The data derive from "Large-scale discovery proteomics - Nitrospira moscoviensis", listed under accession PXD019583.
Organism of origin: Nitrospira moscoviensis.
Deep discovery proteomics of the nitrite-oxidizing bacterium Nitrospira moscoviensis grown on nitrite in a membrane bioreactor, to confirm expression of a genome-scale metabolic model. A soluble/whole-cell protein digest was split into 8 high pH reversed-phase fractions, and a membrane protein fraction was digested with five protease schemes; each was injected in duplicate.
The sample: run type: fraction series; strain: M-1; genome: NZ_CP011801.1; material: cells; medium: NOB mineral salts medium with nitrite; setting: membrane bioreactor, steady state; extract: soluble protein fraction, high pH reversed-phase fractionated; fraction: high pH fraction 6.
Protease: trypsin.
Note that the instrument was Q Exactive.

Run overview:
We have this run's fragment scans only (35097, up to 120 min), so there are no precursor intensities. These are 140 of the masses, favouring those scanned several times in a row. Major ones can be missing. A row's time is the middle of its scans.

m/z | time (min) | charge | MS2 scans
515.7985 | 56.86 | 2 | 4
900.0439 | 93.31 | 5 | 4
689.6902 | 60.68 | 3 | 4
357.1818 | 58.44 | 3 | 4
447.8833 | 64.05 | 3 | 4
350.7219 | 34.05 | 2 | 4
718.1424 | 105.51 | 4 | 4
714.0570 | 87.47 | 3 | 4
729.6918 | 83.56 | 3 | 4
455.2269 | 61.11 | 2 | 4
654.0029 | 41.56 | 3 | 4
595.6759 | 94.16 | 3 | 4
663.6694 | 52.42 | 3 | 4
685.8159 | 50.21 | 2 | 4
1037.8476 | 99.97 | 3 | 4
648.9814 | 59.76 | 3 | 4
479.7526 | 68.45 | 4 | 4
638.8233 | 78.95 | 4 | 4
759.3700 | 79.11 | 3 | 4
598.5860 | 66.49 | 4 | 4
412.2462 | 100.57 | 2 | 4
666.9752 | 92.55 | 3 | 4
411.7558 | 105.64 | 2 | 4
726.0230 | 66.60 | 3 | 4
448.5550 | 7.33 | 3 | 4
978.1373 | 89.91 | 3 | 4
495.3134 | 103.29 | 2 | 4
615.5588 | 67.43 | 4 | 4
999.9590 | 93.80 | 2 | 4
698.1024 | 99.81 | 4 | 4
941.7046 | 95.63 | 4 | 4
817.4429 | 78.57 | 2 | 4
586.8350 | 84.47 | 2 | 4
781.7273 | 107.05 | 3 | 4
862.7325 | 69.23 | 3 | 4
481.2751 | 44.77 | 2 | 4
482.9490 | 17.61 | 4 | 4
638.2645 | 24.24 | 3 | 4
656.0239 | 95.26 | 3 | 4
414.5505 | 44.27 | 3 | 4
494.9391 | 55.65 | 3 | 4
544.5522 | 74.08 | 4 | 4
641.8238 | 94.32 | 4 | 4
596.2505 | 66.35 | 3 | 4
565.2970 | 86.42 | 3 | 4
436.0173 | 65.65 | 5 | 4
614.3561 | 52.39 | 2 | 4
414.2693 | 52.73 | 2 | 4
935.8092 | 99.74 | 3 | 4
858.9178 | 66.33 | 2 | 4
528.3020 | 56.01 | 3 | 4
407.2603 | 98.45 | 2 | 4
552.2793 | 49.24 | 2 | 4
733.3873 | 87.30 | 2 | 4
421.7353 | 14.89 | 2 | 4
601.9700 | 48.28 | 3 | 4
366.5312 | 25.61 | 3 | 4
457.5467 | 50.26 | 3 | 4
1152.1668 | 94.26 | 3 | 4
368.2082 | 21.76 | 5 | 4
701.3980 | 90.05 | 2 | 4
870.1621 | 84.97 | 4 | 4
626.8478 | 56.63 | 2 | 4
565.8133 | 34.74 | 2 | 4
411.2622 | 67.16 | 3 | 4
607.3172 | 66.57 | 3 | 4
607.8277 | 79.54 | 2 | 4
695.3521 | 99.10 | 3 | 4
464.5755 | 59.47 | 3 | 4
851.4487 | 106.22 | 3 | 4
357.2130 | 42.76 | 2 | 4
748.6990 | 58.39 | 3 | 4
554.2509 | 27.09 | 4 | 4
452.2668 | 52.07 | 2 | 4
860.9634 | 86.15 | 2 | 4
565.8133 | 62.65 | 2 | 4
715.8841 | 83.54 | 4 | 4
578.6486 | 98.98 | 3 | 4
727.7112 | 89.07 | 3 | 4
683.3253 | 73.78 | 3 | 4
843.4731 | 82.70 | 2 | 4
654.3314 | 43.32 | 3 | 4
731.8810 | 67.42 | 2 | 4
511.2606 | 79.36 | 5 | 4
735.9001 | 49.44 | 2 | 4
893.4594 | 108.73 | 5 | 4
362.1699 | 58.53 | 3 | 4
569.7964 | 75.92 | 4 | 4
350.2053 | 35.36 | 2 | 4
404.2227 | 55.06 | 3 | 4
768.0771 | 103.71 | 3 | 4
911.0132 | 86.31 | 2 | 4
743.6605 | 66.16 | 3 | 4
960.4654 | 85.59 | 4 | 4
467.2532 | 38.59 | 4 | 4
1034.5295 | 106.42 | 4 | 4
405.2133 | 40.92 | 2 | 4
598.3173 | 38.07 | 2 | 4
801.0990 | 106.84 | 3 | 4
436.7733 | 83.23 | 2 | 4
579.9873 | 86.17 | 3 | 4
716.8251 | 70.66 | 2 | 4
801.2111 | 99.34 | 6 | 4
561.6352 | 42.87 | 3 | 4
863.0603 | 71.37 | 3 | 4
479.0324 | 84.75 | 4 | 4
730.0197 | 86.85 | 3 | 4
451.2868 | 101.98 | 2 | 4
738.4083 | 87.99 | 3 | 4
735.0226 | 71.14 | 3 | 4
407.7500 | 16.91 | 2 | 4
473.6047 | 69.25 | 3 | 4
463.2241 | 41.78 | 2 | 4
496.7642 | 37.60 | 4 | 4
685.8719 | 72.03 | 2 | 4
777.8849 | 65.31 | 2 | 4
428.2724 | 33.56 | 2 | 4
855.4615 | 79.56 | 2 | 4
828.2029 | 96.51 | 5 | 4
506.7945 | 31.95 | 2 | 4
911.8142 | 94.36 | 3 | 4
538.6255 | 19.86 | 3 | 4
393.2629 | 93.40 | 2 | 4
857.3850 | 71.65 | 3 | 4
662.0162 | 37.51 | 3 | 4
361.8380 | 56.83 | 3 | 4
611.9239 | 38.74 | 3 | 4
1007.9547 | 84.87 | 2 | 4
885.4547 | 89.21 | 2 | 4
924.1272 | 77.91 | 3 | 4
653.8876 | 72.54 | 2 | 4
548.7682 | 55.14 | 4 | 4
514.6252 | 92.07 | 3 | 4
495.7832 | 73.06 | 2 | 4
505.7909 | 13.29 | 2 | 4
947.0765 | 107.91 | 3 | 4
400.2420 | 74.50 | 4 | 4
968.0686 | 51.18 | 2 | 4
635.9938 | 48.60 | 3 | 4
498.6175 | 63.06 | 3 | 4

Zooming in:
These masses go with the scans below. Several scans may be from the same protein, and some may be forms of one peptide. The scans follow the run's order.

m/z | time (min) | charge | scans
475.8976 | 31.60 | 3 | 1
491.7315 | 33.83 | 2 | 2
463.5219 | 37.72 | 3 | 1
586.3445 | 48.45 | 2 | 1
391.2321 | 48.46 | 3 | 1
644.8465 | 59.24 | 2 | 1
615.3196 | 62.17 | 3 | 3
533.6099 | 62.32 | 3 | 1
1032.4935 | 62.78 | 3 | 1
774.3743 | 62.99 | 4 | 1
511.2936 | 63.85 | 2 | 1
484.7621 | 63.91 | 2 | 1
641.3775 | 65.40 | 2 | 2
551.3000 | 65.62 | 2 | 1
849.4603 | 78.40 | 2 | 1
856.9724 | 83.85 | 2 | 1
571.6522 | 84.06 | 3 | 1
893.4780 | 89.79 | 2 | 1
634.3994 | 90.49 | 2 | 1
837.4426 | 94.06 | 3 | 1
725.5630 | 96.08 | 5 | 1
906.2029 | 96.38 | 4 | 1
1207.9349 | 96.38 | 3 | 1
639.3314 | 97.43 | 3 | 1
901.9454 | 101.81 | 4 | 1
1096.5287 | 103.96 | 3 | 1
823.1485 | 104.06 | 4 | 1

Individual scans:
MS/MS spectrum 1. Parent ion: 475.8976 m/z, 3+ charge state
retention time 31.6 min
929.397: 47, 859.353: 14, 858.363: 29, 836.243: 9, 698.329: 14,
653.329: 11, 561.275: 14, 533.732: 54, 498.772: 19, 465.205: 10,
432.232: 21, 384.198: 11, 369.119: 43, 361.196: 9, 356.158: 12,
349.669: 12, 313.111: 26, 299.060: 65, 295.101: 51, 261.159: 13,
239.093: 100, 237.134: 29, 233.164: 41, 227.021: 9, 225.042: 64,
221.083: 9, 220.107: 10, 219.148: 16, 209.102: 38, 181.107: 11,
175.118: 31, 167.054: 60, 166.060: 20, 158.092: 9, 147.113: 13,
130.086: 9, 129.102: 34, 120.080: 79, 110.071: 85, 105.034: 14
Match: IFVHAC[Carbamidomethyl]HEAWR 0.99
Protein: Putative CRISPR-associated protein Cas8a1/Csx13 (NITMOv2_1505, A0A0K2GAE4)
Fragment assignments: 110.071 is immonium H, 120.080 is immonium F, 158.092 is y1-NH3, 175.118 is y1, 181.107 is internal-HA-CO, 209.102 is internal-HA, 233.164 is a2, 237.134 is internal-VH, 261.159 is b2, 349.669 is y5²⁺, 356.158 is y8³⁺, 361.196 is y2, 384.198 is internal-FVH, 432.232 is y3, 465.205 is y7²⁺, 533.732 is y8²⁺, 561.275 is y4, 698.329 is y5, 858.363 is y6, 929.397 is y7

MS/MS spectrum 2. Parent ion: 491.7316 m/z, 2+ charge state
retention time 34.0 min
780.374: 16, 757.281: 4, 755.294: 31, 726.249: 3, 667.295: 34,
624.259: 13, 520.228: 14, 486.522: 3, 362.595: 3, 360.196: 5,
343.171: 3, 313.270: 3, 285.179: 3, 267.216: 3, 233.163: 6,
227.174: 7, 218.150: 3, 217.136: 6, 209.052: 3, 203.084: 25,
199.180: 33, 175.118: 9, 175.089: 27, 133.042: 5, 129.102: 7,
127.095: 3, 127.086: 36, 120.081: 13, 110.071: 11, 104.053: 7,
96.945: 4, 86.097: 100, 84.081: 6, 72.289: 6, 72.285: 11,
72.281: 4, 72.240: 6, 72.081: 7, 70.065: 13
Match: AMIFC[Carbamidomethyl]QGR 0.99
Protein: Acetoacetate metabolism regulatory protein AtoC (atoC, A0A0K2GF92)
Fragment assignments: 86.097 is immonium L/I, 104.053 is immonium M, 120.081 is immonium F, 133.042 is immonium C(cam), 175.089 is a2, 175.118 is y1, 203.084 is b2, 343.171 is y3-NH3, 360.196 is y3, 520.228 is y4, 667.295 is y5, 780.374 is y6

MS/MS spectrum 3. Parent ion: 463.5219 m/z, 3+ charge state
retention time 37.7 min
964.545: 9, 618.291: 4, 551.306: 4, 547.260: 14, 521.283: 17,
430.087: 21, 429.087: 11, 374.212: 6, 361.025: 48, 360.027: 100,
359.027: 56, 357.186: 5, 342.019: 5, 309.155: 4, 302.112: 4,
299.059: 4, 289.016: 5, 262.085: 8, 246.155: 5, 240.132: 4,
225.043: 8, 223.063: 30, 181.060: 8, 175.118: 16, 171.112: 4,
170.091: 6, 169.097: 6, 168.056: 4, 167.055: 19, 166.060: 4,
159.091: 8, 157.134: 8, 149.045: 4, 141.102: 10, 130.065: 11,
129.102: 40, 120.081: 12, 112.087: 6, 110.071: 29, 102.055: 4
Match: unknown

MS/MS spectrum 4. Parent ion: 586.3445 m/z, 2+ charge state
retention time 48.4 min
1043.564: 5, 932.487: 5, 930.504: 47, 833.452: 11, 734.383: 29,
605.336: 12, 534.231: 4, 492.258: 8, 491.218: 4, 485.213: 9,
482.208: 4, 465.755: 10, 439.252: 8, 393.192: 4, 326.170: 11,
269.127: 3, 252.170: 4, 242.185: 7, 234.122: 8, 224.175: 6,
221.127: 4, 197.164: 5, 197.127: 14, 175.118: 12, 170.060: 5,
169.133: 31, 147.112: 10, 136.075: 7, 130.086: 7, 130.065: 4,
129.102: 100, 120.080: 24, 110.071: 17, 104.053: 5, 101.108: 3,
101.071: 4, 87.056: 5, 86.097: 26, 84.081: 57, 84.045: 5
Match: KLPVELVSMR 0.99
Protein: Putative Phosphatidylinositol alpha-mannosyltransferase (NITMOv2_3525, A0A0K2GH39)
Fragment assignments: 84.045 is immonium E-H2O, 84.081 is immonium K-NH3, 86.097 is immonium L/I, 101.108 is a1, 104.053 is immonium M, 175.118 is y1, 224.175 is b2-H2O, 242.185 is b2, 326.170 is internal-PVE, 393.192 is y3, 439.252 is internal-LPVE, 465.755 is y8²⁺, 492.258 is y4, 605.336 is y5, 734.383 is y6, 833.452 is y7, 930.504 is y8

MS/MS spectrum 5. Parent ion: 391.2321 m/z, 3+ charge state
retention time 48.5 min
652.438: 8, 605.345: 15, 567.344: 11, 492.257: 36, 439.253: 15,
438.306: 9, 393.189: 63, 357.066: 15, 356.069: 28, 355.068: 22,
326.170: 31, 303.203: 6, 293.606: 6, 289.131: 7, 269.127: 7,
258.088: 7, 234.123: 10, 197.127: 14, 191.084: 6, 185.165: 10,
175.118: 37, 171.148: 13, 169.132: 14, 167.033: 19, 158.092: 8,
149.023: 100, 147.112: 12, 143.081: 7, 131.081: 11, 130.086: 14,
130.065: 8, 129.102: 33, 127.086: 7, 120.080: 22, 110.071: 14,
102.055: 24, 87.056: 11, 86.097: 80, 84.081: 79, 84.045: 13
Same neutral mass as scan 4, in a different charge state and at about the same time. The peaks in common include scan 4's y1, y3, y4 and y5.
Match: KLPVELVSMR 0.99
Protein: Putative Phosphatidylinositol alpha-mannosyltransferase (NITMOv2_3525, A0A0K2GH39)
Fragment assignments: 84.045 is immonium E-H2O, 84.081 is immonium K-NH3, 86.097 is immonium L/I, 102.055 is immonium E, 158.092 is y1-NH3, 175.118 is y1, 289.131 is y2-NH3, 326.170 is internal-PVE, 393.189 is y3, 438.306 is b4, 439.253 is internal-LPVE, 492.257 is y4, 567.344 is b5, 605.345 is y5

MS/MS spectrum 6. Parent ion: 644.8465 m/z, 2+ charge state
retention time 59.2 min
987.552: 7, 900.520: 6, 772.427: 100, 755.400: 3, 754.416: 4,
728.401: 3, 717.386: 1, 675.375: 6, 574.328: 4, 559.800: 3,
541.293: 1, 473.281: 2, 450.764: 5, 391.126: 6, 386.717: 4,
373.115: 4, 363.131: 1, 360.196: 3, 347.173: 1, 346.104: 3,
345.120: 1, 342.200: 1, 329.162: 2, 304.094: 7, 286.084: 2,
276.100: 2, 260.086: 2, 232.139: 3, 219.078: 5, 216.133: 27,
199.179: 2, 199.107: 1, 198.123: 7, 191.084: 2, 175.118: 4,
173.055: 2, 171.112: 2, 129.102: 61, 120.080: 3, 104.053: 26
Match: LIDMVVVTGGER 0.90
Protein: Putative Phosphatidylinositol alpha-mannosyltransferase (NITMOv2_3525, A0A0K2GH39)
Fragment assignments: 104.053 is immonium M, 175.118 is y1, 199.179 is a2, 342.200 is b3, 717.386 is y7

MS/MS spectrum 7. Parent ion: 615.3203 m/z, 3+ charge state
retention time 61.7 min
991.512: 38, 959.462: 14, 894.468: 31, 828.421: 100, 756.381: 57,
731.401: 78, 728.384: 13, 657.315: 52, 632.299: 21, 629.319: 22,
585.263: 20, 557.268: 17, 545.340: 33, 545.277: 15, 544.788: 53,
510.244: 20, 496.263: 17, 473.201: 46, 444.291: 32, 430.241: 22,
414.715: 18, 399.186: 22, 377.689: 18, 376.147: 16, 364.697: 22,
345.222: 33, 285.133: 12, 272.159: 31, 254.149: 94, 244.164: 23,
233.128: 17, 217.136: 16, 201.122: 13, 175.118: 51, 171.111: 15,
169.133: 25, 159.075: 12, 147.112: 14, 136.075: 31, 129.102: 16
Match: MLQHFVPPYDATVVAR 0.99
Protein: Glutamyl-tRNA(Gln) amidotransferase subunit A (gatA, A0A0K2GG32)
Fragment assignments: 136.075 is immonium Y, 171.111 is internal-VA, 175.118 is y1, 201.122 is internal-TV, 217.136 is a2, 285.133 is internal-HF, 345.222 is y3, 376.147 is internal-PYD, 444.291 is y4, 473.201 is internal-PPYD, 496.263 is y9²⁺, 510.244 is b4, 544.788 is y10²⁺, 545.340 is y5, 629.319 is a5, 657.315 is b5, 728.384 is a6, 731.401 is y7, 756.381 is b6, 894.468 is y8, 991.512 is y9
Probable co-eluting peptide: ASIMPVSDWPK, 2+, precursor 615.81. Ions: 147.112 is y1, 159.075 is b2, 244.164 is y2, 272.159 is b3, 430.241 is y3, 632.299 is y5, 828.421 is y7, 959.462 is y8

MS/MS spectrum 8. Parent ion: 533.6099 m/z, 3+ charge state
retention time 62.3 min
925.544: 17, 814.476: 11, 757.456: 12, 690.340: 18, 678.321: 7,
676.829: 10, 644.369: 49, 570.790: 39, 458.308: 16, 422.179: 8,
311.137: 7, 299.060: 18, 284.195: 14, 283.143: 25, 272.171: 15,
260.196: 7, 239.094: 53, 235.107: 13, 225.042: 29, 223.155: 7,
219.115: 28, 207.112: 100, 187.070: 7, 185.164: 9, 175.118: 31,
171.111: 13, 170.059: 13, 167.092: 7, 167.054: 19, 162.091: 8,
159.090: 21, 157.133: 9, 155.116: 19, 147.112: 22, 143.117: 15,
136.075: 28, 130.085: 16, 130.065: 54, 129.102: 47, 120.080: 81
Match: SFFYEPDRSPILK 0.90
Protein: (Glutamate-ammonia-ligase) adenylyltransferase, subunit B (glnEb, A0A0K2G9U0)
Fragment assignments: 120.080 is immonium F, 129.102 is y1-H2O, 130.085 is y1-NH3, 136.075 is immonium Y, 147.112 is y1, 207.112 is a2, 235.107 is b2, 260.196 is y2, 925.544 is y8
Probable co-eluting peptide: VALVTGGNAGIGEAIVR, 3+, precursor 532.97. Ions: 171.111 is b2, 175.118 is y1, 284.195 is b3, 458.308 is y4, 644.369 is y6, 757.456 is y7, 814.476 is y8

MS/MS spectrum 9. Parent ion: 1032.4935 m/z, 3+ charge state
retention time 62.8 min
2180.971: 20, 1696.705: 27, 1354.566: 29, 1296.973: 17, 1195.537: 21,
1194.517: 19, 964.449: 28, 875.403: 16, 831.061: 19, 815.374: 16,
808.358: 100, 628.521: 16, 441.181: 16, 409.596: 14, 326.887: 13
Match: KTQPMTGMPLALKDNLC[Carbamidomethyl]TEGVPTTC[Carbamidomethyl]SSR as its M+2 isotope 0.50; else KTQPMTGMPLALKDN[Deamidated]LC[Carbamidomethyl]TEGVPTTC[Carbamidomethyl]SSR as its M+1 isotope 0.05
Protein: Glutamyl-tRNA(Gln) amidotransferase subunit A (gatA, A0A0K2GG32), if the peptide is right
Fragment assignments (top candidate): 808.358 is y7, 875.403 is b8, 964.449 is y9, 1194.517 is y11, 1195.537 is y22-NH3²⁺, 1354.566 is y12, 1696.705 is y15

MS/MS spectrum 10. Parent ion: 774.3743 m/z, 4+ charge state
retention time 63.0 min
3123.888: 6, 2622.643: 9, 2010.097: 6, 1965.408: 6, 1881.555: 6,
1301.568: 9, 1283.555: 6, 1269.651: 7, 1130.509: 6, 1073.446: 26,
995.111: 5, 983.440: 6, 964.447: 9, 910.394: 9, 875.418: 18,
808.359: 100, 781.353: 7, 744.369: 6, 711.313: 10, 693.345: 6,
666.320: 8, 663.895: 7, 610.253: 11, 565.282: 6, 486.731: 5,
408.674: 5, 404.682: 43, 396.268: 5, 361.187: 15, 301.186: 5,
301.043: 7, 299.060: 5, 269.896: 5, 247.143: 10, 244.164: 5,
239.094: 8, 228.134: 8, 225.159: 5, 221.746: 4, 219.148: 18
Match: KTQPMTGMPLALKDNLC[Carbamidomethyl]TEGVPTTC[Carbamidomethyl]SSR as its M+1 isotope 0.85
Protein: Glutamyl-tRNA(Gln) amidotransferase subunit A (gatA, A0A0K2GG32)
Fragment assignments: 228.134 is b4²⁺, 404.682 is y7²⁺, 486.731 is b9²⁺, 610.253 is y5, 711.313 is y6, 744.369 is b7, 808.359 is y7, 875.418 is b8, 964.447 is y9, 1269.651 is b12

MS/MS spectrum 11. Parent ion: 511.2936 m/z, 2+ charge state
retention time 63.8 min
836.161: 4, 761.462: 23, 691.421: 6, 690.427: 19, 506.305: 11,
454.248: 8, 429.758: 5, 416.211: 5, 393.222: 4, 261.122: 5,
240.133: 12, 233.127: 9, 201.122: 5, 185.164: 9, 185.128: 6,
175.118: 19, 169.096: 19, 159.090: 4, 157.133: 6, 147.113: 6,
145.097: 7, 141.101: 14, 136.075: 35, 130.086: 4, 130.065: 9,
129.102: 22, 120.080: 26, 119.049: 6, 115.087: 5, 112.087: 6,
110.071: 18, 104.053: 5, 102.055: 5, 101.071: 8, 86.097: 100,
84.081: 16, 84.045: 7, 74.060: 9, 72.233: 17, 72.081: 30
Match: YPAAILAFR 0.99
Protein: Putative Phosphatidylinositol alpha-mannosyltransferase (NITMOv2_3525, A0A0K2GH39)
Fragment assignments: 86.097 is immonium L/I, 112.087 is immonium R-NH3, 120.080 is immonium F, 136.075 is immonium Y, 141.101 is internal-PA-CO, 157.133 is internal-AI-CO, 169.096 is internal-PA, 175.118 is y1, 185.128 is internal-AI, 233.127 is a2, 240.133 is internal-PAA, 261.122 is b2, 393.222 is y3, 429.758 is y8²⁺, 506.305 is y4, 690.427 is y6, 761.462 is y7

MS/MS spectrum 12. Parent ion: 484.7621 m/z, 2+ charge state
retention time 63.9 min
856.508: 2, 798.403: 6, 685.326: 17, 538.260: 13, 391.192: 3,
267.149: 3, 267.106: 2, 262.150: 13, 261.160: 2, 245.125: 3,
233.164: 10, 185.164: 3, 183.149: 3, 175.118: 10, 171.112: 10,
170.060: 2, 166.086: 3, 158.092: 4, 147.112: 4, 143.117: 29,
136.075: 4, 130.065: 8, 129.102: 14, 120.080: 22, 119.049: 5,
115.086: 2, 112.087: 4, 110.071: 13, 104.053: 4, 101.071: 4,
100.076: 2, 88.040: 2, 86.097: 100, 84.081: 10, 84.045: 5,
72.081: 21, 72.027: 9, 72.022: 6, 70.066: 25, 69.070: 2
Match: GIIFFESR 0.99
Protein: Uncharacterized protein (NITMOv2_0599, A0A0K2G7X9)
Fragment assignments: 84.045 is immonium E-H2O, 86.097 is immonium L/I, 112.087 is immonium R-NH3, 120.080 is immonium F, 143.117 is a2, 158.092 is y1-NH3, 171.112 is b2, 175.118 is y1, 233.164 is internal-IF-CO, 245.125 is y2-NH3, 261.160 is internal-IF, 262.150 is y2, 391.192 is y3, 538.260 is y4, 685.326 is y5, 798.403 is y6

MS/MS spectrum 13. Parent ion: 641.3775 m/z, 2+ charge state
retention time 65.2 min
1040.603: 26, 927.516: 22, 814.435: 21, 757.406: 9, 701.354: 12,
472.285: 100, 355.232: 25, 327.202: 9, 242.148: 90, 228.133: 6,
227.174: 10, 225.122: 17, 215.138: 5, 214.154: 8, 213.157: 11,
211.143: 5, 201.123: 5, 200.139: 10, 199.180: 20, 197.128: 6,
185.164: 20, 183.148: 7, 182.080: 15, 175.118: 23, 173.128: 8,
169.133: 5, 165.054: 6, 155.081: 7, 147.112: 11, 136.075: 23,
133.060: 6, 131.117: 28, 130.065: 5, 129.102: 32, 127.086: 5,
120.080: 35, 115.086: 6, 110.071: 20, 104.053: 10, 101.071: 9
Match: IQILLNDPSLR 0.99
Protein: Putative Phosphatidylinositol alpha-mannosyltransferase (NITMOv2_3525, A0A0K2GH39)
Fragment assignments: 101.071 is immonium Q, 173.128 is internal-SL-CO, 175.118 is y1, 199.180 is internal-IL-CO, 200.139 is internal-LN-CO, 201.123 is internal-SL, 214.154 is a2, 225.122 is b2-NH3, 227.174 is internal-IL, 228.133 is internal-LN, 242.148 is b2, 355.232 is b3, 472.285 is y4, 701.354 is y6, 814.435 is y7, 927.516 is y8, 1040.603 is y9

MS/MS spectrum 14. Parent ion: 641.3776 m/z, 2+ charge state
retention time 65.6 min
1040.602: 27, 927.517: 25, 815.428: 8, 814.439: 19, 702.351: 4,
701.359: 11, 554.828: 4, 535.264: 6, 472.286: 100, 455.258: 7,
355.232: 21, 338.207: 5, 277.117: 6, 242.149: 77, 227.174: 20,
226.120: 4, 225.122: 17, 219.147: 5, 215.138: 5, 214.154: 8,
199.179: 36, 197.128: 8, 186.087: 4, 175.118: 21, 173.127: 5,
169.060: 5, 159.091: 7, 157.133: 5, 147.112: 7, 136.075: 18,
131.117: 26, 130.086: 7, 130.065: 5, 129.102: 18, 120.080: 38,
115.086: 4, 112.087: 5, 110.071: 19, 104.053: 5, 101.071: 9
Same precursor as scan 13 and at about the same time. The peaks in common include scan 13's b2, b3, y1, y4, y6, y7, y8 and y9.
Match: IQILLNDPSLR 0.99
Protein: Putative Phosphatidylinositol alpha-mannosyltransferase (NITMOv2_3525, A0A0K2GH39)
Fragment assignments: 101.071 is immonium Q, 112.087 is immonium R-NH3, 175.118 is y1, 199.179 is internal-IL-CO, 214.154 is a2, 225.122 is b2-NH3, 227.174 is internal-IL, 242.149 is b2, 338.207 is b3-NH3, 355.232 is b3, 455.258 is y4-NH3, 472.286 is y4, 701.359 is y6, 814.439 is y7, 927.517 is y8, 1040.602 is y9

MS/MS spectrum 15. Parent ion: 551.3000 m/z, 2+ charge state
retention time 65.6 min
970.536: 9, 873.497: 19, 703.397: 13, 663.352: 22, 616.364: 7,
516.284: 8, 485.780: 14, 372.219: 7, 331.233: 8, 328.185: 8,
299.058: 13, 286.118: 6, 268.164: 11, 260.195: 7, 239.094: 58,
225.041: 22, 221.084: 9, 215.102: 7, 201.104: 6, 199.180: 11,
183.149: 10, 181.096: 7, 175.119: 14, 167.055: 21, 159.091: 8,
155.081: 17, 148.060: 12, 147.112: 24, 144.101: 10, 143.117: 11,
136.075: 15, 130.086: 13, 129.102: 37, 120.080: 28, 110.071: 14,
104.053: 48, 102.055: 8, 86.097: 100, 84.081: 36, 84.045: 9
Match: MPGLSGLDALK 0.99
Protein: Acetoacetate metabolism regulatory protein AtoC (atoC, A0A0K2GF92)
Fragment assignments: 84.081 is immonium K-NH3, 86.097 is immonium L/I, 104.053 is immonium M, 129.102 is y1-H2O, 130.086 is y1-NH3, 147.112 is y1, 201.104 is a2, 260.195 is y2, 268.164 is internal-PGL, 286.118 is b3, 331.233 is y3, 485.780 is y10²⁺, 616.364 is y6, 703.397 is y7, 873.497 is y9

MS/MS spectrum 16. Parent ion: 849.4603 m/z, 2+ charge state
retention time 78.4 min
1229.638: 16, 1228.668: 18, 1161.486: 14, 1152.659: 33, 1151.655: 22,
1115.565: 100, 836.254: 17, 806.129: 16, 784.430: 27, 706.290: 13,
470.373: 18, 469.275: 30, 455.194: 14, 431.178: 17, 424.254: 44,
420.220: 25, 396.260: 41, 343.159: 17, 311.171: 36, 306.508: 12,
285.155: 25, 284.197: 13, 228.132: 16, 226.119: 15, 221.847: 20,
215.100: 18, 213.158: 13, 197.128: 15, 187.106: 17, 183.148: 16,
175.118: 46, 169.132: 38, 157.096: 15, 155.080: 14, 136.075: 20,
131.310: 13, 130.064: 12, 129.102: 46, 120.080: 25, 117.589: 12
Match: GVQLALPEGALLDSGTR as its M+1 isotope 0.65
Protein: Efflux transporter, RND family, MFP subunit (Modular protein) (NITMOv2_2913, A0A0K2GEM5), if the peptide is right
Fragment assignments: 129.102 is a2, 157.096 is b2, 175.118 is y1, 285.155 is b3, 420.220 is y4, 469.275 is b5, 1115.565 is y11

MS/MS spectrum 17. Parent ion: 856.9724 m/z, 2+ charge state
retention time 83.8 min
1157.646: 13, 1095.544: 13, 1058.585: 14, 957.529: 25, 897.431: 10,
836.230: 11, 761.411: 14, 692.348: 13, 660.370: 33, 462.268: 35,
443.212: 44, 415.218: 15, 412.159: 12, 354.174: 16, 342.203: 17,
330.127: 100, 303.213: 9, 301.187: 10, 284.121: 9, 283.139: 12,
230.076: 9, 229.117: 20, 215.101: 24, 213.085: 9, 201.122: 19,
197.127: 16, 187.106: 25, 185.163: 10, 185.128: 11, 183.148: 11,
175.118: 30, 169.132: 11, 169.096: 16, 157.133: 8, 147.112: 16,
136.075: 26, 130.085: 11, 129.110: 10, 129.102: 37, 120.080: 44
Match: DVDLIVTPVTPTPAFK 0.99
Protein: Glutamyl-tRNA(Gln) amidotransferase subunit A (gatA, A0A0K2GG32)
Fragment assignments: 120.080 is immonium F, 129.102 is y1-H2O, 130.085 is y1-NH3, 147.112 is y1, 169.096 is internal-PA, 169.132 is internal-PV-CO, 187.106 is a2, 197.127 is internal-PV, 201.122 is internal-VT, 215.101 is b2, 229.117 is internal-DL, 330.127 is b3, 415.218 is a4, 443.212 is b4, 462.268 is y4, 660.370 is y6, 761.411 is y7, 957.529 is y9, 1058.585 is y10, 1157.646 is y11

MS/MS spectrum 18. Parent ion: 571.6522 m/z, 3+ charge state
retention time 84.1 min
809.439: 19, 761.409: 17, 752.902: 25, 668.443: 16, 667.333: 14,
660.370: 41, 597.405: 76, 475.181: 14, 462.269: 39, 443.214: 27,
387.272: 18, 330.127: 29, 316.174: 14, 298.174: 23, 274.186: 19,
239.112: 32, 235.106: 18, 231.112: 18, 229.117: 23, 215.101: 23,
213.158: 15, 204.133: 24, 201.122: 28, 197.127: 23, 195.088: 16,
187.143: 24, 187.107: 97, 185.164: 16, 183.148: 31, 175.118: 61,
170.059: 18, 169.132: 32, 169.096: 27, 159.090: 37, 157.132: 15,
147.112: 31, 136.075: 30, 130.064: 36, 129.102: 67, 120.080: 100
The same neutral mass as scan 17, at another charge and at about the same time. The peaks in common include that scan's b2, b3, b4, y1, y4, y6 and y7.
Match: DVDLIVTPVTPTPAFK 0.90
Protein: Glutamyl-tRNA(Gln) amidotransferase subunit A (gatA, A0A0K2GG32)
Fragment assignments: 120.080 is immonium F, 129.102 is y1-H2O, 147.112 is y1, 187.107 is a2, 215.101 is b2, 298.174 is internal-VTP, 330.127 is b3, 443.214 is b4, 462.269 is y4, 660.370 is y6, 761.409 is y7

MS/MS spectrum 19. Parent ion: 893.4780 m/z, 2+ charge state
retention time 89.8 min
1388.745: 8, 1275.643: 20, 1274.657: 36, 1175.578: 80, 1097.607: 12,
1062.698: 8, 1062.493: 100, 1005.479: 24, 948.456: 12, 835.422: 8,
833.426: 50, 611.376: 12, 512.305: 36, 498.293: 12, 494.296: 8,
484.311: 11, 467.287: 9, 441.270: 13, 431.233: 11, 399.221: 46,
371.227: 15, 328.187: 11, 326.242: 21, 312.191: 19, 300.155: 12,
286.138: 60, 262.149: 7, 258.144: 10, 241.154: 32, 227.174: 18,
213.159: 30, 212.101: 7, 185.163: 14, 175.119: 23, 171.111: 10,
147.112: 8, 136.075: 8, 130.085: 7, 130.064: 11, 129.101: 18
Match: ADVLLVLGGDGTMLNAAR 0.99
Protein: NAD kinase (ppnK, A0A0K2GC27)
Fragment assignments: 171.111 is internal-LG, 175.119 is y1, 185.163 is internal-VL-CO, 213.159 is internal-VL, 227.174 is internal-LL, 258.144 is a3, 286.138 is b3, 326.242 is internal-VLL, 328.187 is internal-DVL, 371.227 is a4, 399.221 is b4, 431.233 is y4, 441.270 is internal-DVLL, 484.311 is a5, 494.296 is b5-H2O, 512.305 is b5, 611.376 is b6, 833.426 is y8, 948.456 is y9, 1005.479 is y10, 1062.493 is y11, 1175.578 is y12, 1274.657 is y13

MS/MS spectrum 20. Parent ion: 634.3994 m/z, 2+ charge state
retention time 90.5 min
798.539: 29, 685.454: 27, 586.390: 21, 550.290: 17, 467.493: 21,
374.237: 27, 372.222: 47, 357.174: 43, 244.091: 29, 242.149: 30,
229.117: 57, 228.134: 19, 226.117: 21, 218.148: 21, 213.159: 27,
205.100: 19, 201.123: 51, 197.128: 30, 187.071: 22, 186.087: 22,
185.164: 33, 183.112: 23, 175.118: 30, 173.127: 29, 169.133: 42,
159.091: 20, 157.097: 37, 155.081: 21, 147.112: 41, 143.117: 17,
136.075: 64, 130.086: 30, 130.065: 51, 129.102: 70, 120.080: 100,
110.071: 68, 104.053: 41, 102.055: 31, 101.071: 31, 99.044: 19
Match: IDAGLLVLVGVAK 0.99
Protein: D-aminoacyl-tRNA deacylase (dtd, A0A0K2GJ88)
Fragment assignments: 129.102 is y1-H2O, 130.086 is y1-NH3, 147.112 is y1, 201.123 is a2, 218.148 is y2, 228.134 is internal-GVA, 229.117 is b2, 242.149 is internal-AGL, 244.091 is internal-DAG, 357.174 is b4, 374.237 is y4, 586.390 is y6, 685.454 is y7, 798.539 is y8

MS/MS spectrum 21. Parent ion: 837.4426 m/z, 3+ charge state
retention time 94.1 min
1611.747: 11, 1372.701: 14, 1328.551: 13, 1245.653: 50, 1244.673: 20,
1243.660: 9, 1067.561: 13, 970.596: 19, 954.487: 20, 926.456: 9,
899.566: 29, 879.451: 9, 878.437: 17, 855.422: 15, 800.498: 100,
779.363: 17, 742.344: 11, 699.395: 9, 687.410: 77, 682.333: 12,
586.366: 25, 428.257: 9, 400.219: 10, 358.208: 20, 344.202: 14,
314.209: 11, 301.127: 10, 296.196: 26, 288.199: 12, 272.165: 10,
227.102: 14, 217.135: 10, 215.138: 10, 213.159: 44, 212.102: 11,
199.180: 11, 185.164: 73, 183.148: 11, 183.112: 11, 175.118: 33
Match: LVMLTC[Carbamidomethyl]HVLADGDDAVLTNALLR 0.90
Protein: Zinc transporter ZitB (zitB, A0A0K2GFU5)
Fragment assignments: 175.118 is y1, 185.164 is a2, 213.159 is b2, 215.138 is internal-LT, 288.199 is y2, 296.196 is internal-VLT-H2O, 314.209 is internal-VLT, 344.202 is b3, 400.219 is internal-LTNA, 586.366 is y5, 687.410 is y6, 800.498 is y7, 855.422 is b7, 899.566 is y8, 954.487 is b8, 970.596 is y9, 1067.561 is b9, 1372.701 is y13, 1611.747 is b15

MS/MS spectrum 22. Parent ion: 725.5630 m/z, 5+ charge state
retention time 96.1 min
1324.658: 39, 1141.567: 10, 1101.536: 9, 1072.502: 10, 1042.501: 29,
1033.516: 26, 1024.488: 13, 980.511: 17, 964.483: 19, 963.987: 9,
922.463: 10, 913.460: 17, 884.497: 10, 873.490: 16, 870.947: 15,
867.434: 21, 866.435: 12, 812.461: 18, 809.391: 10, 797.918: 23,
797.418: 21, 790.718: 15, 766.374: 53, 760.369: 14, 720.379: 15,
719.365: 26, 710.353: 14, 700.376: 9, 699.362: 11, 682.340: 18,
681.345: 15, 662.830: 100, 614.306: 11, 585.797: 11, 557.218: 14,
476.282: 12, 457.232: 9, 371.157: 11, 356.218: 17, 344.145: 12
Match: QLLSQEVDEVIAPGSEGEFGVLPGHC[Carbamidomethyl]HFLSTLR as its M+2 isotope 0.90
Protein: ATP synthase epsilon chain (atpC, A0A0K2G708)
Fragment assignments: 344.145 is internal-EVD, 371.157 is internal-PGSE, 476.282 is y4, 557.218 is internal-PGSEGE, 585.797 is y9²⁺, 614.306 is y10²⁺, 662.830 is y11²⁺, 681.345 is b6-H2O, 682.340 is b6-NH3, 699.362 is b6, 719.365 is y12²⁺, 766.374 is y21³⁺, 797.418 is y14²⁺, 797.918 is y14²⁺ 13C, 870.947 is y15²⁺, 873.490 is y7, 913.460 is b8, 963.987 is y17²⁺, 964.483 is y17²⁺ 13C, 1024.488 is b9-H2O, 1033.516 is y8, 1042.501 is b9, 1141.567 is b10, 1324.658 is y11

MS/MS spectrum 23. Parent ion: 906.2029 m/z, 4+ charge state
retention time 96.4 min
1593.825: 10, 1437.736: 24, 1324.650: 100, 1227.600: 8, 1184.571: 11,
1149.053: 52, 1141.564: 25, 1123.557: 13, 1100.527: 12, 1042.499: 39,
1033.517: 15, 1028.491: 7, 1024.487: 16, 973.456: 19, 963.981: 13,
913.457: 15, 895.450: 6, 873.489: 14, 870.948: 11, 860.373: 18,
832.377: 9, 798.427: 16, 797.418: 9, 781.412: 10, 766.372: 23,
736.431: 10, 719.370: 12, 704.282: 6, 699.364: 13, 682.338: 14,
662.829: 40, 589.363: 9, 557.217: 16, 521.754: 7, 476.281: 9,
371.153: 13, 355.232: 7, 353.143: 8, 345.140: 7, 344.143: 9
Match: QLLSQEVDEVIAPGSEGEFGVLPGHC[Carbamidomethyl]HFLSTLR 0.99
Protein: ATP synthase epsilon chain (atpC, A0A0K2G708)
Fragment assignments: 344.143 is internal-EVD, 345.140 is internal-SQE, 355.232 is b3, 371.153 is internal-PGSE, 476.281 is y4, 557.217 is internal-PGSEGE, 589.363 is y5, 662.829 is y11²⁺, 682.338 is b6-NH3, 699.364 is b6, 719.370 is y12²⁺, 736.431 is y6, 766.372 is y21³⁺, 781.412 is b7-NH3, 797.418 is y14²⁺, 798.427 is b7, 870.948 is y15²⁺, 873.489 is y7, 895.450 is b8-H2O, 913.457 is b8, 963.981 is y17²⁺, 1024.487 is b9-H2O, 1033.517 is y8, 1042.499 is b9, 1100.527 is y20²⁺, 1123.557 is b10-H2O, 1141.564 is b10, 1149.053 is y21²⁺, 1184.571 is y22²⁺, 1227.600 is y10, 1324.650 is y11, 1437.736 is y12, 1593.825 is y14

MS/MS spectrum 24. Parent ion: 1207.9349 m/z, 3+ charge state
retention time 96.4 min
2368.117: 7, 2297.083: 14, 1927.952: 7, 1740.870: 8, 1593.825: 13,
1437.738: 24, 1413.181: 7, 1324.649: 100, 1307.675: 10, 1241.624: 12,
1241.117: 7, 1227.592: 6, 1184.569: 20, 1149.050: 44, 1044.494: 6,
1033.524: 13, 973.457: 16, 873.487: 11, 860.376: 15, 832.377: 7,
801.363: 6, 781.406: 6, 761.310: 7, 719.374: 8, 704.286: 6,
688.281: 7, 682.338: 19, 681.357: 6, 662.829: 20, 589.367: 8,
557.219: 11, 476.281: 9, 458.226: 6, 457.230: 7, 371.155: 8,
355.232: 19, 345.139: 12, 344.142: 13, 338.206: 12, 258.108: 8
Same neutral mass as scan 23, at another charge and at about the same time. Shared peaks include that scan's y10, y11, y11²⁺, y12, y12²⁺, y14, y21²⁺ and y22²⁺.
Match: QLLSQEVDEVIAPGSEGEFGVLPGHC[Carbamidomethyl]HFLSTLR 0.90
Protein: ATP synthase epsilon chain (atpC, A0A0K2G708)
Fragment assignments: 258.108 is internal-QE, 338.206 is b3-NH3, 344.142 is internal-EVD, 345.139 is internal-SQE, 355.232 is b3, 371.155 is internal-PGSE, 476.281 is y4, 557.219 is internal-PGSEGE, 589.367 is y5, 662.829 is y11²⁺, 681.357 is b6-H2O, 682.338 is b6-NH3, 719.374 is y12²⁺, 781.406 is b7-NH3, 873.487 is y7, 1033.524 is y8, 1149.050 is y21²⁺, 1184.569 is y22²⁺, 1227.592 is y10, 1241.117 is y23²⁺, 1241.624 is y23²⁺ 13C, 1307.675 is b12-H2O, 1324.649 is y11, 1437.738 is y12, 1593.825 is y14, 1740.870 is y15, 2297.083 is y21, 2368.117 is y22

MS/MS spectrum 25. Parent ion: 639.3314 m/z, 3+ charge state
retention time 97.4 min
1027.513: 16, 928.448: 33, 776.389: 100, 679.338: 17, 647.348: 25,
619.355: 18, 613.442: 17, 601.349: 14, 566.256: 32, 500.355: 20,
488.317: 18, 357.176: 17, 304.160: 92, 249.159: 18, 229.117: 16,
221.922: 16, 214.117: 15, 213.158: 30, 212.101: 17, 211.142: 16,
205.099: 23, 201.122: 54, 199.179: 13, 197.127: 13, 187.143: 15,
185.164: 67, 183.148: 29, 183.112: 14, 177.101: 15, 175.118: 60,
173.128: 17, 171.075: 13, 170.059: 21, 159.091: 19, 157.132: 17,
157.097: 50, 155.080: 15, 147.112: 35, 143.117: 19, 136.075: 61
Match: DLQAGWKEVLPLFDER 0.99
Protein: Putative CRISPR-associated protein Cas8a1/Csx13 (NITMOv2_1505, A0A0K2GAE4)
Fragment assignments: 159.091 is immonium W, 175.118 is y1, 183.148 is internal-LP-CO, 185.164 is internal-VL-CO, 201.122 is a2, 211.142 is internal-LP, 213.158 is internal-VL, 229.117 is b2, 304.160 is y2, 357.176 is b3, 566.256 is y4, 679.338 is y5, 776.389 is y6, 928.448 is b8, 1027.513 is b9

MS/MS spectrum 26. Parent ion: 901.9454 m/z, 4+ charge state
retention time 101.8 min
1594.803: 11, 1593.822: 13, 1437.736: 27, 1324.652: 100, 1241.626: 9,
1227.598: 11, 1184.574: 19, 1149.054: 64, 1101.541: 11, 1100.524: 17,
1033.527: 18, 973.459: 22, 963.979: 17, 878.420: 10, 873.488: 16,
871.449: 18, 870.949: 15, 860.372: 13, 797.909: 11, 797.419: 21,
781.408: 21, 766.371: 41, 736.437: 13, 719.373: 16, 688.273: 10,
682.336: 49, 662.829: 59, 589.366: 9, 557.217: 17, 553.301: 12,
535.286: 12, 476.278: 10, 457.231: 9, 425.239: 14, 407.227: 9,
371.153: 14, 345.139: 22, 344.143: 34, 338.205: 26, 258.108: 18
Against scan 23, the neutral mass is about 17.03 Da lighter. Recurring here: that scan's y14, y14²⁺, y15²⁺, y17²⁺, y20²⁺, y21²⁺, y21³⁺ and y22²⁺. Moved by the same mass: that scan's b3 to 338.205, b6 to 682.336, b7 to 781.408.
Match: [Gln->pyro-Glu]-QLLSQEVDEVIAPGSEGEFGVLPGHC[Carbamidomethyl]HFLSTLR 0.99
Protein: ATP synthase epsilon chain (atpC, A0A0K2G708)
Fragment assignments: 258.108 is internal-QE, 338.205 is b3, 344.143 is internal-EVD, 345.139 is internal-SQE, 371.153 is internal-PGSE, 407.227 is b4-H2O, 425.239 is b4, 476.278 is y4, 535.286 is b5-H2O, 553.301 is b5, 557.217 is internal-PGSEGE, 589.366 is y5, 662.829 is y11²⁺, 682.336 is b6, 719.373 is y12²⁺, 736.437 is y6, 766.371 is y21³⁺, 781.408 is b7, 797.419 is y14²⁺, 870.949 is y15²⁺, 871.449 is y15²⁺ 13C, 873.488 is y7, 878.420 is b8-H2O, 963.979 is y17²⁺, 1033.527 is y8, 1100.524 is y20²⁺, 1149.054 is y21²⁺, 1184.574 is y22²⁺, 1227.598 is y10, 1324.652 is y11, 1437.736 is y12, 1593.822 is y14

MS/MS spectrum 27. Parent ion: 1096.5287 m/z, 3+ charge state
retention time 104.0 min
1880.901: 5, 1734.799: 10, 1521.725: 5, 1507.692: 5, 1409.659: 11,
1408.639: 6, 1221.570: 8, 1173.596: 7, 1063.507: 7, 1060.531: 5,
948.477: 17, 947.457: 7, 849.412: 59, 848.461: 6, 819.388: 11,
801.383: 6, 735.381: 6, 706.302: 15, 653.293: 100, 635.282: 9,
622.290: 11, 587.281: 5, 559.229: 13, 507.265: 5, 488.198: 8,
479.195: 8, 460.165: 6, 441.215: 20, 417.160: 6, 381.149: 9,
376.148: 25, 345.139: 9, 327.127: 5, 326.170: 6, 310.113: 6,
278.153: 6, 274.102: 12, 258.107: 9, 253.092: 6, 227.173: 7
Match: DVSDAAFLLGAIAGHDPLDSTSADVPVPDYMK 0.99
Protein: Glutamyl-tRNA(Gln) amidotransferase subunit A (gatA, A0A0K2GG32)
Fragment assignments: 227.173 is internal-LL, 253.092 is internal-HD, 258.107 is internal-DAA, 274.102 is internal-SDA, 278.153 is y2, 310.113 is internal-GHD, 326.170 is internal-DPL, 345.139 is internal-SDAA, 376.148 is internal-PDY, 381.149 is internal-AGHD, 417.160 is b4, 441.215 is y3, 488.198 is b5, 559.229 is b6, 635.282 is y5-H2O, 653.293 is y5, 706.302 is b7, 801.383 is b8-H2O, 819.388 is b8, 849.412 is y7, 948.477 is y8, 1060.531 is b11, 1063.507 is y9, 1173.596 is b12, 1221.570 is y11, 1409.659 is y13, 1734.799 is y16

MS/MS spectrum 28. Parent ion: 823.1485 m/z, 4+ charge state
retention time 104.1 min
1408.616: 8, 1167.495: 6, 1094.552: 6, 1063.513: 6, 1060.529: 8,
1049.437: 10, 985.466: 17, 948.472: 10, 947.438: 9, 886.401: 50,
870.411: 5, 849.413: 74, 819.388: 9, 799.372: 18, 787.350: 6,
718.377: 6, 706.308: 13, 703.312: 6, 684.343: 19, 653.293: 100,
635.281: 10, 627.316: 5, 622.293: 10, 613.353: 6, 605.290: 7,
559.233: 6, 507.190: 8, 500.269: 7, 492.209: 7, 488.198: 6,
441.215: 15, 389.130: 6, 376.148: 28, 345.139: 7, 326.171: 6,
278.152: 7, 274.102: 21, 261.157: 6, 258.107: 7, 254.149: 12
Match: DVSDAAFLLGAIAGHDPLDSTSADVPVPDYMK as its M+2 isotope 0.90
Protein: Glutamyl-tRNA(Gln) amidotransferase subunit A (gatA, A0A0K2GG32)
Fragment assignments: 258.107 is internal-DAA, 261.157 is internal-FL, 274.102 is internal-SDA, 278.152 is y2, 326.171 is internal-DPL, 345.139 is internal-SDAA, 376.148 is internal-PDY, 441.215 is y3, 488.198 is b5, 507.190 is internal-PDYM, 559.233 is b6, 635.281 is y5-H2O, 653.293 is y5, 703.312 is internal-PVPDYM, 706.308 is b7, 819.388 is b8, 849.413 is y7, 948.472 is y8, 1060.529 is b11, 1063.513 is y9

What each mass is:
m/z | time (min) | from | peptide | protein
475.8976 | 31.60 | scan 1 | IFVHAC[Carbamidomethyl]HEAWR | Putative CRISPR-associated protein Cas8a1/Csx13 (A0A0K2GAE4)
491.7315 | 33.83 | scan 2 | AMIFC[Carbamidomethyl]QGR | atoC
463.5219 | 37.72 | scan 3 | unknown | -
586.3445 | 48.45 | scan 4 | KLPVELVSMR | Putative Phosphatidylinositol alpha-mannosyltransferase (A0A0K2GH39)
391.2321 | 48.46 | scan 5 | KLPVELVSMR | Putative Phosphatidylinositol alpha-mannosyltransferase (A0A0K2GH39)
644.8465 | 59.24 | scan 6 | LIDMVVVTGGER | Putative Phosphatidylinositol alpha-mannosyltransferase (A0A0K2GH39)
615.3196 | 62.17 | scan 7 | MLQHFVPPYDATVVAR | gatA
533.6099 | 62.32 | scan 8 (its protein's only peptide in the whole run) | SFFYEPDRSPILK | glnEb (rests on one peptide)
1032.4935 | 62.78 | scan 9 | KTQPMTGMPLALKDNLC[Carbamidomethyl]TEGVPTTC[Carbamidomethyl]SSR as its M+2 isotope (uncertain) | gatA, if the peptide is right
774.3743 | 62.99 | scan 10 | KTQPMTGMPLALKDNLC[Carbamidomethyl]TEGVPTTC[Carbamidomethyl]SSR as its M+1 isotope | gatA
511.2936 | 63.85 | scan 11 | YPAAILAFR | Putative Phosphatidylinositol alpha-mannosyltransferase (A0A0K2GH39)
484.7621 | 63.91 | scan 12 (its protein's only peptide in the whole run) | GIIFFESR | Uncharacterized protein (A0A0K2G7X9) (rests on one peptide)
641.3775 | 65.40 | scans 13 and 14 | IQILLNDPSLR | Putative Phosphatidylinositol alpha-mannosyltransferase (A0A0K2GH39)
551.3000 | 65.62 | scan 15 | MPGLSGLDALK | atoC
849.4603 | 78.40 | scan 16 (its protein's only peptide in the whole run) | GVQLALPEGALLDSGTR as its M+1 isotope (uncertain) | Efflux transporter, RND family, MFP subunit (Modular protein) (A0A0K2GEM5), if the peptide is right (rests on one peptide)
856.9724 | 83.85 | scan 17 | DVDLIVTPVTPTPAFK | gatA
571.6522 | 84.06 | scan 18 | DVDLIVTPVTPTPAFK | gatA
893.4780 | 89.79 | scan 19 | ADVLLVLGGDGTMLNAAR | ppnK
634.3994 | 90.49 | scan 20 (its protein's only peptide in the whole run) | IDAGLLVLVGVAK | dtd (rests on one peptide)
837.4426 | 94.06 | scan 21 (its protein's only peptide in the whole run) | LVMLTC[Carbamidomethyl]HVLADGDDAVLTNALLR | zitB (rests on one peptide)
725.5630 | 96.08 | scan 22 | QLLSQEVDEVIAPGSEGEFGVLPGHC[Carbamidomethyl]HFLSTLR as its M+2 isotope | atpC
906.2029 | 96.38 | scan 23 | QLLSQEVDEVIAPGSEGEFGVLPGHC[Carbamidomethyl]HFLSTLR | atpC
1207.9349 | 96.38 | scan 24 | QLLSQEVDEVIAPGSEGEFGVLPGHC[Carbamidomethyl]HFLSTLR | atpC
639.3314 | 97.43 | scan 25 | DLQAGWKEVLPLFDER | Putative CRISPR-associated protein Cas8a1/Csx13 (A0A0K2GAE4)
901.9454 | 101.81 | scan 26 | [Gln->pyro-Glu]-QLLSQEVDEVIAPGSEGEFGVLPGHC[Carbamidomethyl]HFLSTLR | atpC
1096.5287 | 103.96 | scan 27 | DVSDAAFLLGAIAGHDPLDSTSADVPVPDYMK | gatA
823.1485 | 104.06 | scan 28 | DVSDAAFLLGAIAGHDPLDSTSADVPVPDYMK as its M+2 isotope | gatA

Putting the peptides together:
- Scans 1 and 25: 2 peptides of Putative CRISPR-associated protein Cas8a1/Csx13 (NITMOv2_1505, A0A0K2GAE4). These scans cover residues 379-389 and 447-462 of its 503 residues.
- Scans 2 and 15: 2 peptides of Acetoacetate metabolism regulatory protein AtoC (atoC, A0A0K2GF92). These scans cover residues 56-66 and 371-378 of its 463 residues.
- Scans 4, 5, 6, 11, 13 and 14: 4 peptides of Putative Phosphatidylinositol alpha-mannosyltransferase (NITMOv2_3525, A0A0K2GH39). These scans cover residues 51-60, 64-72, 130-141 and 323-333 of its 371 residues.
- Scans 7, 10, 17, 18, 27 and 28: 4 peptides of Glutamyl-tRNA(Gln) amidotransferase subunit A (gatA, A0A0K2GG32). These scans cover residues 67-110, 219-250 and 396-411 of its 488 residues. Scan 9 may belong here too.